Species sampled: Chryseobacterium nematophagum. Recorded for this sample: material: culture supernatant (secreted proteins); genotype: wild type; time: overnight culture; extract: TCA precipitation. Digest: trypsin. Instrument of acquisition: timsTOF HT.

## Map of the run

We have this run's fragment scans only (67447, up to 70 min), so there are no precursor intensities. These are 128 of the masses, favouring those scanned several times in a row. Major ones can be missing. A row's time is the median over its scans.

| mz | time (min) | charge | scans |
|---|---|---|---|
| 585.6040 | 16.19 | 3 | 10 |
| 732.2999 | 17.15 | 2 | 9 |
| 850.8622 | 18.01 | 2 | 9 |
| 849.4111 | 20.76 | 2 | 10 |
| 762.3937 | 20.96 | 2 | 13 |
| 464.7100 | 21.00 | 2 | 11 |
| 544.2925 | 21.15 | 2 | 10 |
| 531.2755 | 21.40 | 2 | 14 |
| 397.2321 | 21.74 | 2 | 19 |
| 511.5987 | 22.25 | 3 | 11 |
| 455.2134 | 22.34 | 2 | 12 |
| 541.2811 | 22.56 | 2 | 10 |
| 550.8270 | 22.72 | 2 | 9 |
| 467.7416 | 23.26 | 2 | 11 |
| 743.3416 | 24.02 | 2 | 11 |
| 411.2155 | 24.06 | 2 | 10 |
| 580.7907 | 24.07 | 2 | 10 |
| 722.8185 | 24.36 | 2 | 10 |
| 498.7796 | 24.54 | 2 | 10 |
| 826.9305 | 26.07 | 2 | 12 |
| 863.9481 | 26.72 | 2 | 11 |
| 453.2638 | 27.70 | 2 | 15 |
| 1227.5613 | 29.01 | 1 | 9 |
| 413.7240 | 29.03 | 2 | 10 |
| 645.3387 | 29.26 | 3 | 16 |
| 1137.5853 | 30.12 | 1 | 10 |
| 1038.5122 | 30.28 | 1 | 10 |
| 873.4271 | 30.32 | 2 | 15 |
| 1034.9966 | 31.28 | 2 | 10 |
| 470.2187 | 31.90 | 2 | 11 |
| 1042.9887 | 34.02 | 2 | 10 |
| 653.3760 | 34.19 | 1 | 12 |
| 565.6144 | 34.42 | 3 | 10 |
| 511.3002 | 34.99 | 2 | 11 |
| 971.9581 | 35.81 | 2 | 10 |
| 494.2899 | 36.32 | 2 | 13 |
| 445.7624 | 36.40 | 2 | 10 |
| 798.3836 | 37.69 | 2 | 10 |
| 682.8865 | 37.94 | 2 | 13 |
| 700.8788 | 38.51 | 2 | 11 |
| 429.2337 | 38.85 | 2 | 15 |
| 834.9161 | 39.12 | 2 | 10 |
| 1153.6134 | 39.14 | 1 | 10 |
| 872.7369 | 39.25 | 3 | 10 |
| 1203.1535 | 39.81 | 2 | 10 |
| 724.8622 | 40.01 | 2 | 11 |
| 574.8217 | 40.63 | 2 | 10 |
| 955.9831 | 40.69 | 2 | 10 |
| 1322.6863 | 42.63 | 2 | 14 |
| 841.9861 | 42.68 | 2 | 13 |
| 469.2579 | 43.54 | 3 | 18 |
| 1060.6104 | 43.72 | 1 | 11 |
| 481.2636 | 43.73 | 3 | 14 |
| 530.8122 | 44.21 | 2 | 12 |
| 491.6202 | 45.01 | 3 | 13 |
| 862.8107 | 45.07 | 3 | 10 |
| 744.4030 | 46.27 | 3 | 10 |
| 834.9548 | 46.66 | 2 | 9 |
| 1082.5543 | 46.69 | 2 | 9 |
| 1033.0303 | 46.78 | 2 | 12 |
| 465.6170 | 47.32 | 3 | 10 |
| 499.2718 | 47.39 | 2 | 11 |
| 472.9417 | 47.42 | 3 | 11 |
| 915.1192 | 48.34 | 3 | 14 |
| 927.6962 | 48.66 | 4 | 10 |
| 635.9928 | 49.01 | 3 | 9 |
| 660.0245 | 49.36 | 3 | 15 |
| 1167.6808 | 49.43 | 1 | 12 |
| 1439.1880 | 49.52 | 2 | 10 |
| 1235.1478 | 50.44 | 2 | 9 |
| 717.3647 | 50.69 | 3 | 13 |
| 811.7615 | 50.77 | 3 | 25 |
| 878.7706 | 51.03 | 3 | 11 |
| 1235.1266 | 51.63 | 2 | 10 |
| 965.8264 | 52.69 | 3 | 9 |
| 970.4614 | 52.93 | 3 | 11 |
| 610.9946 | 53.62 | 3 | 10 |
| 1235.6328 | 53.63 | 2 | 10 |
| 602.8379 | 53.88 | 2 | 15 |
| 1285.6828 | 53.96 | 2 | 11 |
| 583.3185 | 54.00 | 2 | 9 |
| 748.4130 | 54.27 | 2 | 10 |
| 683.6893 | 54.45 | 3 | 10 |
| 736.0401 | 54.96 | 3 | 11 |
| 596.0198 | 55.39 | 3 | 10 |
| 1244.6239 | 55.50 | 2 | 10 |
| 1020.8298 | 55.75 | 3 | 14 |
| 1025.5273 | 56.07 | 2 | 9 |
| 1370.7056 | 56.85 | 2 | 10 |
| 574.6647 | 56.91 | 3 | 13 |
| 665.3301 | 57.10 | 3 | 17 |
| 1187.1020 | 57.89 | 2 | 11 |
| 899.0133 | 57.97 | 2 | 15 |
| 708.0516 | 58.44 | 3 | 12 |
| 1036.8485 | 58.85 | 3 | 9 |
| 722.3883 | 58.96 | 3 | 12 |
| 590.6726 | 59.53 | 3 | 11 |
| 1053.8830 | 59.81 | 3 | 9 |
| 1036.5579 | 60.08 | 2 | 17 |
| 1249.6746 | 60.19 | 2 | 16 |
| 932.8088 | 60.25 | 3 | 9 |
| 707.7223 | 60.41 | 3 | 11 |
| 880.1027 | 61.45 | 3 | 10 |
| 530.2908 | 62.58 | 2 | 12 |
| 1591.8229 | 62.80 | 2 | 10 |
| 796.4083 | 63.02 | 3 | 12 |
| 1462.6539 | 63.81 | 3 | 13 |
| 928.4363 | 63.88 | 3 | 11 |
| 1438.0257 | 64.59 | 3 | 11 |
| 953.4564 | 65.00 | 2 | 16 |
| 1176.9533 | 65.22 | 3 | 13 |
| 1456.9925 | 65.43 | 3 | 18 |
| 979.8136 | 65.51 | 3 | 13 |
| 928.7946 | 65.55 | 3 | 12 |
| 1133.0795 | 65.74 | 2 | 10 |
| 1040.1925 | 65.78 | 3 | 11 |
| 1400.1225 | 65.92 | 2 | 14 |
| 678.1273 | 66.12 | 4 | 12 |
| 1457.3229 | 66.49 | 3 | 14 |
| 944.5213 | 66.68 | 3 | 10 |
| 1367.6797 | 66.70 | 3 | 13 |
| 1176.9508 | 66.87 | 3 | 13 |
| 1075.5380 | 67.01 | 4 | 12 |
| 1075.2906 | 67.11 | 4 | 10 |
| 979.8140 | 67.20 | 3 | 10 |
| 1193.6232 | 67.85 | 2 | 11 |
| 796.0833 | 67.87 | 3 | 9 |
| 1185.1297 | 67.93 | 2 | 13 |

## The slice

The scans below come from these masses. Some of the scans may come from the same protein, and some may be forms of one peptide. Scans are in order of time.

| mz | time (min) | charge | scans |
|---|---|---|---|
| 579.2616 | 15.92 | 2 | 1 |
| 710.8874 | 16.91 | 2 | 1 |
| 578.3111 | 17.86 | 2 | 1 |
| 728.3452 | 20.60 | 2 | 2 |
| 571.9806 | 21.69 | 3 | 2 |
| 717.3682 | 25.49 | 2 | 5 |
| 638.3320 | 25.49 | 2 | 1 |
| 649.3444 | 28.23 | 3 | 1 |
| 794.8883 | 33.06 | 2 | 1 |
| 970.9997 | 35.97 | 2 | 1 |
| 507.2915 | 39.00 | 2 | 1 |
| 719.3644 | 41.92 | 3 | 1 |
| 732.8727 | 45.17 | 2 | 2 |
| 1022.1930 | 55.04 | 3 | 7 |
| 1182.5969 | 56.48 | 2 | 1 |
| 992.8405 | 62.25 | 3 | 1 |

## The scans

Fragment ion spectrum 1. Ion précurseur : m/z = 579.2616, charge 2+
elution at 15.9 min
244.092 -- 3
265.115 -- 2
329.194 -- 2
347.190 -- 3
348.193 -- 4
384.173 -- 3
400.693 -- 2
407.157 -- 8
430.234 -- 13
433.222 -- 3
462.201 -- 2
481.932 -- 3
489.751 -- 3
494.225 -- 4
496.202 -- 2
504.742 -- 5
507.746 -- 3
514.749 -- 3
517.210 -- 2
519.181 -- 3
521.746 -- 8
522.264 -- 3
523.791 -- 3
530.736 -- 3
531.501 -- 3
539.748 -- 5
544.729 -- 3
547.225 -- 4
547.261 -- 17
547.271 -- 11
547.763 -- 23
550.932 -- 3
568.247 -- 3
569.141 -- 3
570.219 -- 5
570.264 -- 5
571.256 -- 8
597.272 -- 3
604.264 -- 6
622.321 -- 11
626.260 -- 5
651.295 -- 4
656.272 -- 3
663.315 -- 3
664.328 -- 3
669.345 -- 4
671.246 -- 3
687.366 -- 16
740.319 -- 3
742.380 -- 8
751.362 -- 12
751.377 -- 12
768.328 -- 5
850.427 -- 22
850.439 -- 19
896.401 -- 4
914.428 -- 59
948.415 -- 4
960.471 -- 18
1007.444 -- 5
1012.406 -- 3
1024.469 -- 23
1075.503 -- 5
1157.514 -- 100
Call: DQYEKM(+15.99)AEK (99%)
Protein: Keratin, type I cytoskeletal 14 (KRT14, P02533, Homo sapiens) (or a close relative), a common contaminant
Ions assigned: b2 (244.092), y3 (347.190), b3 (407.157), y4 (494.225), y8++ (521.746), p-CH4SO++ (547.261), p-CH4SO++ M+1 (547.763), y5 (622.321), y6-CH4SO (687.366), y6 (751.362), y7-CH4SO (850.427), y7 (914.428), y8-H2O (1024.469), p (1157.514)

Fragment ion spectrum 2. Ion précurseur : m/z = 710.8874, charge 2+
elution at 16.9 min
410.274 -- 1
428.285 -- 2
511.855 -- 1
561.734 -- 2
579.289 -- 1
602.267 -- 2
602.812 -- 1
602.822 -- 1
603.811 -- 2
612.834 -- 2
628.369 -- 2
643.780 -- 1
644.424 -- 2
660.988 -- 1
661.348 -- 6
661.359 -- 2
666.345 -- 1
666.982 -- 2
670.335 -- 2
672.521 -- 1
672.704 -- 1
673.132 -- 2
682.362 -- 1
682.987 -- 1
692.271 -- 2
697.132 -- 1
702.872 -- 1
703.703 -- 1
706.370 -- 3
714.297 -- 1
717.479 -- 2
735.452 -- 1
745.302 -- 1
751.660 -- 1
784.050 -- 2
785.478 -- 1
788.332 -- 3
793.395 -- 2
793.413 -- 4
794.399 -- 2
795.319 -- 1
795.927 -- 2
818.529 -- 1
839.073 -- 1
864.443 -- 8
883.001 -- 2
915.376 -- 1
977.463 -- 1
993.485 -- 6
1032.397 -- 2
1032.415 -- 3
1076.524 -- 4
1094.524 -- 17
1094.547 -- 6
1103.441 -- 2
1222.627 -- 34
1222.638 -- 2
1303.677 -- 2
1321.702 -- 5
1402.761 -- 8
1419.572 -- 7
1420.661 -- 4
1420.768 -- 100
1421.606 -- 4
Call: VVKTEASSQSGTVK (99%)
Protein: YceI family protein (D1632_13955, A0A3M7L9N3)
Ions assigned: b4-H2O (410.274), b4 (428.285), b12-H2O++ (579.289), y12-H2O++ (602.812), b6 (628.369), y13++ (661.348), y7 (706.370), y8 (793.413), y9 (864.443), y10 (993.485), y11-H2O (1076.524), y11 (1094.524), y12 (1222.627), y13-H2O (1303.677), y13 (1321.702), p (1420.768)

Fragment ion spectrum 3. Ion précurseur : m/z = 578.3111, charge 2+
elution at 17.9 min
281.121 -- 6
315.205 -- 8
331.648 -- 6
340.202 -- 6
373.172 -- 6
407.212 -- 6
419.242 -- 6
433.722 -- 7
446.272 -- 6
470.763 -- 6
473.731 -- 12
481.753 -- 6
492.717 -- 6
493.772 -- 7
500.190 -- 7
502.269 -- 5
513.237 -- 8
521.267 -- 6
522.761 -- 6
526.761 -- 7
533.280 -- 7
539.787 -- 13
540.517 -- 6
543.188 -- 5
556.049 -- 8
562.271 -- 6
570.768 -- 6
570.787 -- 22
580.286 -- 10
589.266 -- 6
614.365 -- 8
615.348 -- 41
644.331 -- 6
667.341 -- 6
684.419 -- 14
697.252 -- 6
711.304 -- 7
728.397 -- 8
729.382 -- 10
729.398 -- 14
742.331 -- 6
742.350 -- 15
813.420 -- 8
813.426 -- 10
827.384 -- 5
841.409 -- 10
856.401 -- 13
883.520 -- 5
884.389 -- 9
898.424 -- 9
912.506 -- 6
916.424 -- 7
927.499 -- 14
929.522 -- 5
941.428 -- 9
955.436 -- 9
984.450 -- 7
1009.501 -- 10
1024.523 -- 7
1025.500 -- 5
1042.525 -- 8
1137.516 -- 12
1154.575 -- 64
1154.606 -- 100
Call: LDNENRVPAK (90%)
Protein: YceI family protein (D1632_13955, A0A3M7L9N3)
Ions assigned: y3 (315.205), y6 (684.419), b6 (742.350), a7 (813.420), b7 (841.409), y8 (927.499), b9 (1009.501), y9-H2O (1024.523), y9-NH3 (1025.500), y9 (1042.525)

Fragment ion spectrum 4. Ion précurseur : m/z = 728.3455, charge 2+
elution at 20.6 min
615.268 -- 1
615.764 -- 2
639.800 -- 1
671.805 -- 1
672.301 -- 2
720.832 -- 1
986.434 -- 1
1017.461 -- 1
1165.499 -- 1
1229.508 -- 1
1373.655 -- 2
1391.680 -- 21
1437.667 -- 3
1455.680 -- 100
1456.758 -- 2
Call: ILNEM(+15.99)RDQ(+0.98)YEK (85%)
Protein: Keratin, type I cytoskeletal 14 (KRT14, P02533, Homo sapiens) (or a close relative), a common contaminant
Ions assigned: y9++ (615.268), y9++ M+1 (615.764), y10++ (671.805), y7 (986.434), b8 (1017.461), y9 (1229.508), p (1455.680)

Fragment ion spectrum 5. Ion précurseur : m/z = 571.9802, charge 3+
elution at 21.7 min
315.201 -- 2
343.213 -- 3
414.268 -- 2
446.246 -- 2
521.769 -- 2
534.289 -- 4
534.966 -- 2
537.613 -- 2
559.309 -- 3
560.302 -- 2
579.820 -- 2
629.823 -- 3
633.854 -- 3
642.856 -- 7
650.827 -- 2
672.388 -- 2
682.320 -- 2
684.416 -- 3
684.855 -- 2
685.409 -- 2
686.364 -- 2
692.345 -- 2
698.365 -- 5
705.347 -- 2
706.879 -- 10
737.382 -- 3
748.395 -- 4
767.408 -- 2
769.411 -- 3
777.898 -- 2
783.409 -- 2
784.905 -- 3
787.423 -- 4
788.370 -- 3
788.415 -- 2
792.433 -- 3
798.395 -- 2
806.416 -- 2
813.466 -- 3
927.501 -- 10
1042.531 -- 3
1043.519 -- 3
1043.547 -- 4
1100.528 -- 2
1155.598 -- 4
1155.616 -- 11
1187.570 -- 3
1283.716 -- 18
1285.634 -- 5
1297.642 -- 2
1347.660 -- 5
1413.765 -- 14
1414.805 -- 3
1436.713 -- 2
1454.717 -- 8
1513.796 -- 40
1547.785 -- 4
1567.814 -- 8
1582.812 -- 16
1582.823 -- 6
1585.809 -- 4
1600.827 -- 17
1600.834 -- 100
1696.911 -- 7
Against scan 3, this peptide measures about 558.31 Da heavier. Recurring here: scan 3's y3, y6, y8 and y9. Moved by the same mass: that scan's b9 to 1567.814 (b14 here).
Call: ISTEKLDNENRVPAK (99%)
Protein: YceI family protein (D1632_13955, A0A3M7L9N3)
Ions assigned: y3 (315.201), y4 (414.268), y9++ (521.769), b5 (559.309), y11-NH3++ (633.854), b11++ (650.827), b6 (672.388), y6 (684.416), y12-NH3++ (698.365), y12++ (706.879), y13-H2O++ (748.395), b7-H2O (769.411), b7 (787.423), y7 (813.466), y8 (927.501), y9 (1042.531), y10 (1155.616), y11 (1283.716), y13 (1513.796), b14 (1567.814), y14-H2O (1582.823), y14 (1600.827)

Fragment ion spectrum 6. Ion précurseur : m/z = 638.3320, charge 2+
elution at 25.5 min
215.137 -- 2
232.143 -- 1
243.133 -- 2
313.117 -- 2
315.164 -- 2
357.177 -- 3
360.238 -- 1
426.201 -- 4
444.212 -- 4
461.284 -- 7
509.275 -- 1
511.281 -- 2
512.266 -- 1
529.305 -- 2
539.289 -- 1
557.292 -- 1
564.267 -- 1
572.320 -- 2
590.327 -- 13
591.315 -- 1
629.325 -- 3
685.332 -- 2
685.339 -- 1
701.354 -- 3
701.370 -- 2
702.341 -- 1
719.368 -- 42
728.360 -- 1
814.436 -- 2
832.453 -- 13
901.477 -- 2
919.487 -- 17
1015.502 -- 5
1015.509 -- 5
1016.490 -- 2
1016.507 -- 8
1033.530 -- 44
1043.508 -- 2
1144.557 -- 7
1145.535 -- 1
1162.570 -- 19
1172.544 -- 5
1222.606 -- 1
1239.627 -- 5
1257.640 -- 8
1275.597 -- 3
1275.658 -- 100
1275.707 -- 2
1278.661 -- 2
Call: LENSLEETKGR (99%)
Protein: Keratin, type I cytoskeletal 14 (KRT14, P02533, Homo sapiens) (or a close relative), a common contaminant
Ions assigned: a2 (215.137), y2 (232.143), b2 (243.133), b3 (357.177), y3 (360.238), b4-H2O (426.201), b4 (444.212), y4 (461.284), b5-H2O (539.289), b5 (557.292), y5-H2O (572.320), y5 (590.327), p-H2O++ (629.325), y6-H2O (701.354), y6-NH3 (702.341), y6 (719.368), y7-H2O (814.436), y7 (832.453), y8-H2O (901.477), y8 (919.487), y9-H2O (1015.509), y9-NH3 (1016.507), y9 (1033.530), y10-H2O (1144.557), y10-NH3 (1145.535), y10 (1162.570), p (1275.658)

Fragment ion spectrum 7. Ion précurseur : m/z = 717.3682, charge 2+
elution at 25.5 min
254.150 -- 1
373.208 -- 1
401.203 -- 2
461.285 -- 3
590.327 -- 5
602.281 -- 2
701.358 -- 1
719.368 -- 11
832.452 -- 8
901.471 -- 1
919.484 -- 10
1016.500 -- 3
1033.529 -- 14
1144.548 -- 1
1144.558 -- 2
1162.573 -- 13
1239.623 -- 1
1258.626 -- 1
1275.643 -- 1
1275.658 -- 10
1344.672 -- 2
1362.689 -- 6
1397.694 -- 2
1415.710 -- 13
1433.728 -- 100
Compared with scan 6, this peptide measures about 158.07 Da heavier. Shared peaks include scan 6's y4, y5, y6, y7, y8, y9 and y10. Shifted by that mass: that scan's b2 to 401.203 (b4 here), b4 to 602.281 (b6 here).
Call: ASLENSLEETKGR (99%)
Protein: Keratin, type I cytoskeletal 14 (KRT14, P02533, Homo sapiens) (or a close relative), a common contaminant
Ions assigned: b3-H2O (254.150), a4 (373.208), b4 (401.203), y4 (461.285), y5 (590.327), b6 (602.281), y6-H2O (701.358), y6 (719.368), y7 (832.452), y8-H2O (901.471), y8 (919.484), y9-NH3 (1016.500), y9 (1033.529), y10-H2O (1144.558), y10 (1162.573), y11-NH3 (1258.626), y11 (1275.658), y12-H2O (1344.672), y12 (1362.689), p (1433.728)

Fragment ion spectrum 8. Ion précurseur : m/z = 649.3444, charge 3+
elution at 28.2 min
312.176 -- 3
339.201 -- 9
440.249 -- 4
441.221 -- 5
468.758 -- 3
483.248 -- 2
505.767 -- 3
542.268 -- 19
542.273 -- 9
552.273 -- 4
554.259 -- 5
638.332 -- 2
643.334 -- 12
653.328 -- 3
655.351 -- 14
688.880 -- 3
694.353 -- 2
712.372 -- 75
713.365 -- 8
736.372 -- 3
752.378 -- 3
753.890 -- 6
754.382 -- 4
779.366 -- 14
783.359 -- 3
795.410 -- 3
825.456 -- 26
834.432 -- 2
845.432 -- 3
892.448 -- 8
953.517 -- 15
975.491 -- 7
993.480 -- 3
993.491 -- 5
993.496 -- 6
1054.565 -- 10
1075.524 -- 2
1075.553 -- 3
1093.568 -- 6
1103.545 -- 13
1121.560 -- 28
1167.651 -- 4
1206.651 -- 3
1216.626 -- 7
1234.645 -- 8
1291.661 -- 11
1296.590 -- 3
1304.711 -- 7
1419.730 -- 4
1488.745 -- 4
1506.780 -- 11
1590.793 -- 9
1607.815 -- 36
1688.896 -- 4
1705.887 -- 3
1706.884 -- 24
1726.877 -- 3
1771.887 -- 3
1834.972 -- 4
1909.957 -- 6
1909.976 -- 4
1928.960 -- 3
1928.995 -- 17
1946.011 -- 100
Call: no reliable match

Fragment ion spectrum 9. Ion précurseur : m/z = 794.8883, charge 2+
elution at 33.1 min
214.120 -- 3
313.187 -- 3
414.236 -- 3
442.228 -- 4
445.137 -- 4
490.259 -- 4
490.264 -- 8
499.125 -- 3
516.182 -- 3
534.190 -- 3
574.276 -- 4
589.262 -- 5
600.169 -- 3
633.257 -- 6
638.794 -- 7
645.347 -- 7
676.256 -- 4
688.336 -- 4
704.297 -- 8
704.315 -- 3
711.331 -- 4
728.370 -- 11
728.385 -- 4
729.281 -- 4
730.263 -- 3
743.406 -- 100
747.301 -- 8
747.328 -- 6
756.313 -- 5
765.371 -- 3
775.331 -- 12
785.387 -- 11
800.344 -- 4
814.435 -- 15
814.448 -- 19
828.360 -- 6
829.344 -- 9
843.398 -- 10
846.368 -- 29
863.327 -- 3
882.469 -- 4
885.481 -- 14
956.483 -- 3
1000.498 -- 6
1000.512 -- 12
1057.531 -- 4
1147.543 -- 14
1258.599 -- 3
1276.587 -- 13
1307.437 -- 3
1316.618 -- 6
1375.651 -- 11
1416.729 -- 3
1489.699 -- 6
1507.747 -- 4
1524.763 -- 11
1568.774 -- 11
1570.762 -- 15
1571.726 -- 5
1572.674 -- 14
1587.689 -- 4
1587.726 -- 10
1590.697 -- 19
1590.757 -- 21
Call: VNVEM(+15.99)DAAPGVDLSR (99%)
Protein: Keratin, type I cytoskeletal 14 (KRT14, P02533, Homo sapiens) (or a close relative), a common contaminant
Ions assigned: b2 (214.120), b3 (313.187), a4 (414.236), b4 (442.228), y4 (490.264), y11++ (574.276), b5 (589.262), y12++ (638.794), y13++ (688.336), b6 (704.297), b7-CH4SO (711.331), y7 (743.406), b7 (775.331), y8 (814.448), b8-H2O (828.360), b8-NH3 (829.344), b8 (846.368), y9 (885.481), y10 (1000.512), y11 (1147.543), y12 (1276.587), y13 (1375.651), y14 (1489.699)

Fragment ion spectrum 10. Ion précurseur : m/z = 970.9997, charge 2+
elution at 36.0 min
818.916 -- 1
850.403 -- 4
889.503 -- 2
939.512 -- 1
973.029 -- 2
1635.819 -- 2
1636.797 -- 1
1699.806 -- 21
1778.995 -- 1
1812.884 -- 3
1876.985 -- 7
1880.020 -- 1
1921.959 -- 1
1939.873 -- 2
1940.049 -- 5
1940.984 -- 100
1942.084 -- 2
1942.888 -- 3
Call: KLPGLVSTDIAGM(+15.99)M(+15.99)YQGK (60%)
Protein: TonB-dependent receptor (D1631_04445, A0A3M7TGA2), if the peptide is right
Ions assigned: y16++ (850.403), y16 (1699.806), y17 (1812.884), p (1940.984)

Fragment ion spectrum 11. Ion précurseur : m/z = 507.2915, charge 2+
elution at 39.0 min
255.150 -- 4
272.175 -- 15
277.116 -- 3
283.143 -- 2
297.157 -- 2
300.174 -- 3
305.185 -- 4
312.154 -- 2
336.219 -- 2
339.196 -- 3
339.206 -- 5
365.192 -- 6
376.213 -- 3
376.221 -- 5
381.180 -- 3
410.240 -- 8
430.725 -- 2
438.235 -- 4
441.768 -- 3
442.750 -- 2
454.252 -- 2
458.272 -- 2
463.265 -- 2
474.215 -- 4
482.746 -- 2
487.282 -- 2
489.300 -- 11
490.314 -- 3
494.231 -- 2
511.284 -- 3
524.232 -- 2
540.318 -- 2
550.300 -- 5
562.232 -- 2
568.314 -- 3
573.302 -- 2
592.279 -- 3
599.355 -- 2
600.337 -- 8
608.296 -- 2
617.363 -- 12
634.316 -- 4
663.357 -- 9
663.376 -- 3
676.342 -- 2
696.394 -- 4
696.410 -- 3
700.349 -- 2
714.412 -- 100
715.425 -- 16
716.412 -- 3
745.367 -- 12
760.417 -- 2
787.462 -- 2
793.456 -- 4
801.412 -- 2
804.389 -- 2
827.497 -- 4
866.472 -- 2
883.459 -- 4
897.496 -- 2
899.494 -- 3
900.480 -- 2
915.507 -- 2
Call: WLPQLATGK (99%)
Protein: Cyclohex-1-ene-1-carbonyl-CoA dehydrogenase (D1631_10845, A0A3M7TFW5)
Ions assigned: a2 (272.175), b2 (300.174), y3 (305.185), internal LPQ (339.206), y4 (376.221), internal PQLA (410.240), y5 (489.300), internal PQLATG (568.314), y6-H2O (599.355), y6-NH3 (600.337), y6 (617.363), y7-H2O (696.410), y7 (714.412), y8 (827.497)

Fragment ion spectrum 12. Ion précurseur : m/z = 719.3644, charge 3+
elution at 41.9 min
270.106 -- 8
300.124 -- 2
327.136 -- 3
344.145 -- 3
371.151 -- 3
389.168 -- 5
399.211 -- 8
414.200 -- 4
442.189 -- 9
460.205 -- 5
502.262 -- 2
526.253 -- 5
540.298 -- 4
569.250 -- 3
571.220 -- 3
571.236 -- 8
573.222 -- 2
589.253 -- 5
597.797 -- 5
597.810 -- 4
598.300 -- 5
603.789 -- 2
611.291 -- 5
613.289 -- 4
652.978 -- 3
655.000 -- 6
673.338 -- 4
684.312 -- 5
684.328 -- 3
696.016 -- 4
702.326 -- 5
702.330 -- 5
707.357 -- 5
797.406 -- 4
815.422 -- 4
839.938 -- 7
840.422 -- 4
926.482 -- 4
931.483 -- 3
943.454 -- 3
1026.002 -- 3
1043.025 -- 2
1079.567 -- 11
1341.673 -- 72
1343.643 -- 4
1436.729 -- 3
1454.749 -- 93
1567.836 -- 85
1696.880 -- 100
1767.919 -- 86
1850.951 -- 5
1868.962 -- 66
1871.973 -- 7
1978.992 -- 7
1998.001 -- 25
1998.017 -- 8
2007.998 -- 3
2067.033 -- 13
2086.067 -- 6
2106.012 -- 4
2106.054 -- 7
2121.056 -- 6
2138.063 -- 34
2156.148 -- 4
Call: ASETAELIFDNVRVPDSHR (99%)
Protein: Cyclohex-1-ene-1-carbonyl-CoA dehydrogenase (D1631_10845, A0A3M7TFW5)
Ions assigned: b3-H2O (270.106), b4-H2O (371.151), b4 (389.168), y3 (399.211), b5-H2O (442.189), b5 (460.205), y9++ (540.298), b6-H2O (571.236), b6 (589.253), y10++ (597.797), y10++ M+1 (598.300), y5 (611.291), b7-H2O (684.312), b7 (702.330), b8-H2O (797.406), b8 (815.422), y14-H2O++ (839.938), y14-NH3++ (840.422), y16-NH3++ (926.482), y18++ (1043.025), y9 (1079.567), y11 (1341.673), y12-H2O (1436.729), y12 (1454.749), y13 (1567.836), y14 (1696.880), y15 (1767.919), y16-H2O (1850.951), y16 (1868.962), y17 (1998.001), y18-H2O (2067.033)

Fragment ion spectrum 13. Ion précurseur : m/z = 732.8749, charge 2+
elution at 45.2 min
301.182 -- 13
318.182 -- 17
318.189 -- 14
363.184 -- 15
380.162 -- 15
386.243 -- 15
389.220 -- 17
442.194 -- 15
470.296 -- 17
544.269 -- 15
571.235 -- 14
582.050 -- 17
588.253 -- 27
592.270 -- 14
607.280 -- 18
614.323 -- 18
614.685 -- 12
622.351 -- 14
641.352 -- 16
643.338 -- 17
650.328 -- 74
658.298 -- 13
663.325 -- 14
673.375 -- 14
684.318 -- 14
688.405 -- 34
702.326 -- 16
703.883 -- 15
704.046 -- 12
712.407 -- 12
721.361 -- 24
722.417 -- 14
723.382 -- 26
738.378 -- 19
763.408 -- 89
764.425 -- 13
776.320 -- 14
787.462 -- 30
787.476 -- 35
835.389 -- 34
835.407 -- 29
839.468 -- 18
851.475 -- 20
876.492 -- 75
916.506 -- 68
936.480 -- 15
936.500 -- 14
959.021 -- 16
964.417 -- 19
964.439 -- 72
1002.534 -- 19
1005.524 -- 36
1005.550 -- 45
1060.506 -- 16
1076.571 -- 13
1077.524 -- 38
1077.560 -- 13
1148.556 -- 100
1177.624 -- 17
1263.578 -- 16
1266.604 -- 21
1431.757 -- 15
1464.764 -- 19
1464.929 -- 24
Compared with scan 12, the neutral mass is about 691.34 Da lighter. Recurring here: scan 12's b7. Shifted by that mass: that scan's y11 to 650.328 (y5 here), y12 to 763.408 (y6 here), y13 to 876.492 (y7 here), y14 to 1005.524 (y8 here), y15 to 1076.571 (y9 here).
Call: ASETAELIFDNVR (99%)
Protein: Cyclohex-1-ene-1-carbonyl-CoA dehydrogenase (D1631_10845, A0A3M7TFW5)
Ions assigned: b5-H2O (442.194), b6-H2O (571.235), y5 (650.328), b7-H2O (684.318), b7 (702.326), y6 (763.408), y7 (876.492), y8 (1005.524), y9 (1076.571), b10 (1077.524), y10 (1177.624)

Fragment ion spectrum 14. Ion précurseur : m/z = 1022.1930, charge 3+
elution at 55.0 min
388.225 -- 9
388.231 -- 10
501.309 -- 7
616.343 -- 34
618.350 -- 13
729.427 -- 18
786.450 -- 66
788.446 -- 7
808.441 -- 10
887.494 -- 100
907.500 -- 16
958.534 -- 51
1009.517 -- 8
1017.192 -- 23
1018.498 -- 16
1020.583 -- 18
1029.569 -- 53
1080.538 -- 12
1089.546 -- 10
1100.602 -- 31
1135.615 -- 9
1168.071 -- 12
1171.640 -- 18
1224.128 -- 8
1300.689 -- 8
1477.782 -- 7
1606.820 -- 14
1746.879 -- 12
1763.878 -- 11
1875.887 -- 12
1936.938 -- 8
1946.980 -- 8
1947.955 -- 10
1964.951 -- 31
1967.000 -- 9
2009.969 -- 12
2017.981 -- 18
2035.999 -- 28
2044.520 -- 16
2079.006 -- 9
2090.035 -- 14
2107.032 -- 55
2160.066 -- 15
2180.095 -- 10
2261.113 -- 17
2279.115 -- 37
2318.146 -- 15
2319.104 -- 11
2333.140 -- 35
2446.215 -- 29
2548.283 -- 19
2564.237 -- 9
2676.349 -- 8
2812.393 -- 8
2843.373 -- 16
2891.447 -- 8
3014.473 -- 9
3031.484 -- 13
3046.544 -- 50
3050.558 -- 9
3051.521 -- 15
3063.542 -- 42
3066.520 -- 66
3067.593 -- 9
Call: FKLFPNASVQYNLMNQVYVAANYNKK (50%)
Protein: TonB-dependent receptor (D1631_04445, A0A3M7TGA2), if the peptide is right
Ions assigned: b5-NH3 (616.343), y7 (808.441), b8-H2O (887.494), y8 (907.500), y18++ (1080.538), y18 (2160.066), y20 (2318.146), b23 (2676.349)

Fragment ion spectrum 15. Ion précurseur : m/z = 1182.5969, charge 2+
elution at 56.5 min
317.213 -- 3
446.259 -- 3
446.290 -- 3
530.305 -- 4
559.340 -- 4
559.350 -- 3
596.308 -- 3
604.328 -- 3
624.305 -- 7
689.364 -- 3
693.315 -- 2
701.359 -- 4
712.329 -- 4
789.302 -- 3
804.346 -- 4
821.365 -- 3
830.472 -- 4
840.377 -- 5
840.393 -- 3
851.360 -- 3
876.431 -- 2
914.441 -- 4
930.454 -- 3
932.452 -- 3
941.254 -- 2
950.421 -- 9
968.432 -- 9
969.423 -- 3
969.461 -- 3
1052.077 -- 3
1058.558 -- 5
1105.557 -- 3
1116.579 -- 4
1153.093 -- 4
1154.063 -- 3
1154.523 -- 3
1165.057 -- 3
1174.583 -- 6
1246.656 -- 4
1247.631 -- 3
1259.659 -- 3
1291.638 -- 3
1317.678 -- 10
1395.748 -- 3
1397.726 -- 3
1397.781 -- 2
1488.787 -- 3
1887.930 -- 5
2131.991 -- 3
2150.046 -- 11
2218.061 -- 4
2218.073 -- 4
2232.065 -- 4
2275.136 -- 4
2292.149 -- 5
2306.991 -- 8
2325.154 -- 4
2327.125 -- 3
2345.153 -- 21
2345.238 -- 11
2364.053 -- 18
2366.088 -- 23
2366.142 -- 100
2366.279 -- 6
Call: TIFDFSEQPQLNN(+0.98)GNVLEGIK (40%); else TIFDFSEQPQLNNGN(+0.98)VLEGIK (40%); else TIFDFSEQPQLN(+0.98)NGNVLEGIK (5%)
Positional isomers that this scan does not fully resolve.
Protein: TonB-dependent receptor (D1631_04445, A0A3M7TGA2)
Ions assigned (best match): y3 (317.213), y4 (446.259), y5 (559.340), a5 (596.308), b5 (624.305), b6-H2O (693.315), b7 (840.377), b8-H2O (950.421), b8 (968.432), y10 (1058.558), y17 (1887.930), y19-H2O (2131.991), y19 (2150.046), b20 (2218.061)

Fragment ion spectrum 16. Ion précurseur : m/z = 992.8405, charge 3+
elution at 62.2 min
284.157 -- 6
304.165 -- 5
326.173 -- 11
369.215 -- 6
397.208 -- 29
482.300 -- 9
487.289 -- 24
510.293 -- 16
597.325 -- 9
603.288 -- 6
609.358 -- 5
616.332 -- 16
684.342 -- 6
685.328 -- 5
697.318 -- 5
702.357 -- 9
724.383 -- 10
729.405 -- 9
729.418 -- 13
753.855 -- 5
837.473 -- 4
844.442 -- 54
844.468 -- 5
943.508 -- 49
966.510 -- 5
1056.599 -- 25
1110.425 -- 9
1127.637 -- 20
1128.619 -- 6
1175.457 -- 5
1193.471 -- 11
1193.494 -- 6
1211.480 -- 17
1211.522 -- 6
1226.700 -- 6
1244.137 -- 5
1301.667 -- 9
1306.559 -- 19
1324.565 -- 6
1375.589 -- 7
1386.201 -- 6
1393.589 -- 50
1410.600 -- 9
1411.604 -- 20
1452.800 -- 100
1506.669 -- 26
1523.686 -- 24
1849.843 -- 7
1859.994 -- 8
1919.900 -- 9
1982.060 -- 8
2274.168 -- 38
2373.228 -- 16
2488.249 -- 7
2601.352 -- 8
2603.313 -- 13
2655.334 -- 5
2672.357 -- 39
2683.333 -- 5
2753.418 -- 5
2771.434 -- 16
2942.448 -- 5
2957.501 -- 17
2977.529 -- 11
Call: no confident match
Some peaks fit a peptide that may have been co-isolated: GFVANNVDEAVAAAEKLTTETGAQGWVVK, charge 3, m/z 992.50; its peaks: b3 (304.165), b6 (603.288), b7 (702.357), y8 (844.468), y18 (1859.994), y22 (2274.168), y23 (2373.228), y26 (2672.357), y27 (2771.434)

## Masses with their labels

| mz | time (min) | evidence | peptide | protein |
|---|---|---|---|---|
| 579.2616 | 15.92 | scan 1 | DQYEKM(+15.99)AEK | KRT14 of Homo sapiens (or a close relative), a contaminant |
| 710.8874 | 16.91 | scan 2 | VVKTEASSQSGTVK | YceI family protein (A0A3M7L9N3) |
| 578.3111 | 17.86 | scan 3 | LDNENRVPAK | YceI family protein (A0A3M7L9N3) |
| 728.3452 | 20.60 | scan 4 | ILNEM(+15.99)RDQ(+0.98)YEK | KRT14 of Homo sapiens (or a close relative), a contaminant |
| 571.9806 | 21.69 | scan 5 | ISTEKLDNENRVPAK | YceI family protein (A0A3M7L9N3) |
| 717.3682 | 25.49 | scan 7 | ASLENSLEETKGR | KRT14 of Homo sapiens (or a close relative), a contaminant |
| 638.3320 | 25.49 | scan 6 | LENSLEETKGR | KRT14 of Homo sapiens (or a close relative), a contaminant |
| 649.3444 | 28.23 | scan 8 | unassigned | - |
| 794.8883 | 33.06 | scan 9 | VNVEM(+15.99)DAAPGVDLSR | KRT14 of Homo sapiens (or a close relative), a contaminant |
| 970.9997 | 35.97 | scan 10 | KLPGLVSTDIAGM(+15.99)M(+15.99)YQGK (uncertain) | TonB-dependent receptor (A0A3M7TGA2), if the peptide is right |
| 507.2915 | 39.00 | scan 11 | WLPQLATGK | Cyclohex-1-ene-1-carbonyl-CoA dehydrogenase (A0A3M7TFW5) |
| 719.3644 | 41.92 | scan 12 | ASETAELIFDNVRVPDSHR | Cyclohex-1-ene-1-carbonyl-CoA dehydrogenase (A0A3M7TFW5) |
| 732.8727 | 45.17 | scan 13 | ASETAELIFDNVR | Cyclohex-1-ene-1-carbonyl-CoA dehydrogenase (A0A3M7TFW5) |
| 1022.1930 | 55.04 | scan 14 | FKLFPNASVQYNLMNQVYVAANYNKK (uncertain) | TonB-dependent receptor (A0A3M7TGA2), if the peptide is right |
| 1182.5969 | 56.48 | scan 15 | TIFDFSEQPQLNN(+0.98)GNVLEGIK (site uncertain) | TonB-dependent receptor (A0A3M7TGA2) |
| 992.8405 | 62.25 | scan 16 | unassigned | - |

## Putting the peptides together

- Scans 1, 4, 6, 7 and 9: 5 peptides of Keratin, type I cytoskeletal 14 (KRT14, P02533, Homo sapiens), a common contaminant. These scans cover residues 268-297 and 353-365 of its 472 residues.
- Scans 2, 3 and 5: 3 peptides of YceI family protein (D1632_13955, A0A3M7L9N3). These scans cover residues 41-54 and 192-206 of its 208 residues.
- Scans 11, 12 and 13: 3 peptides of Cyclohex-1-ene-1-carbonyl-CoA dehydrogenase (D1631_10845, A0A3M7TFW5). These scans cover residues 110-118 and 206-224 of its 379 residues.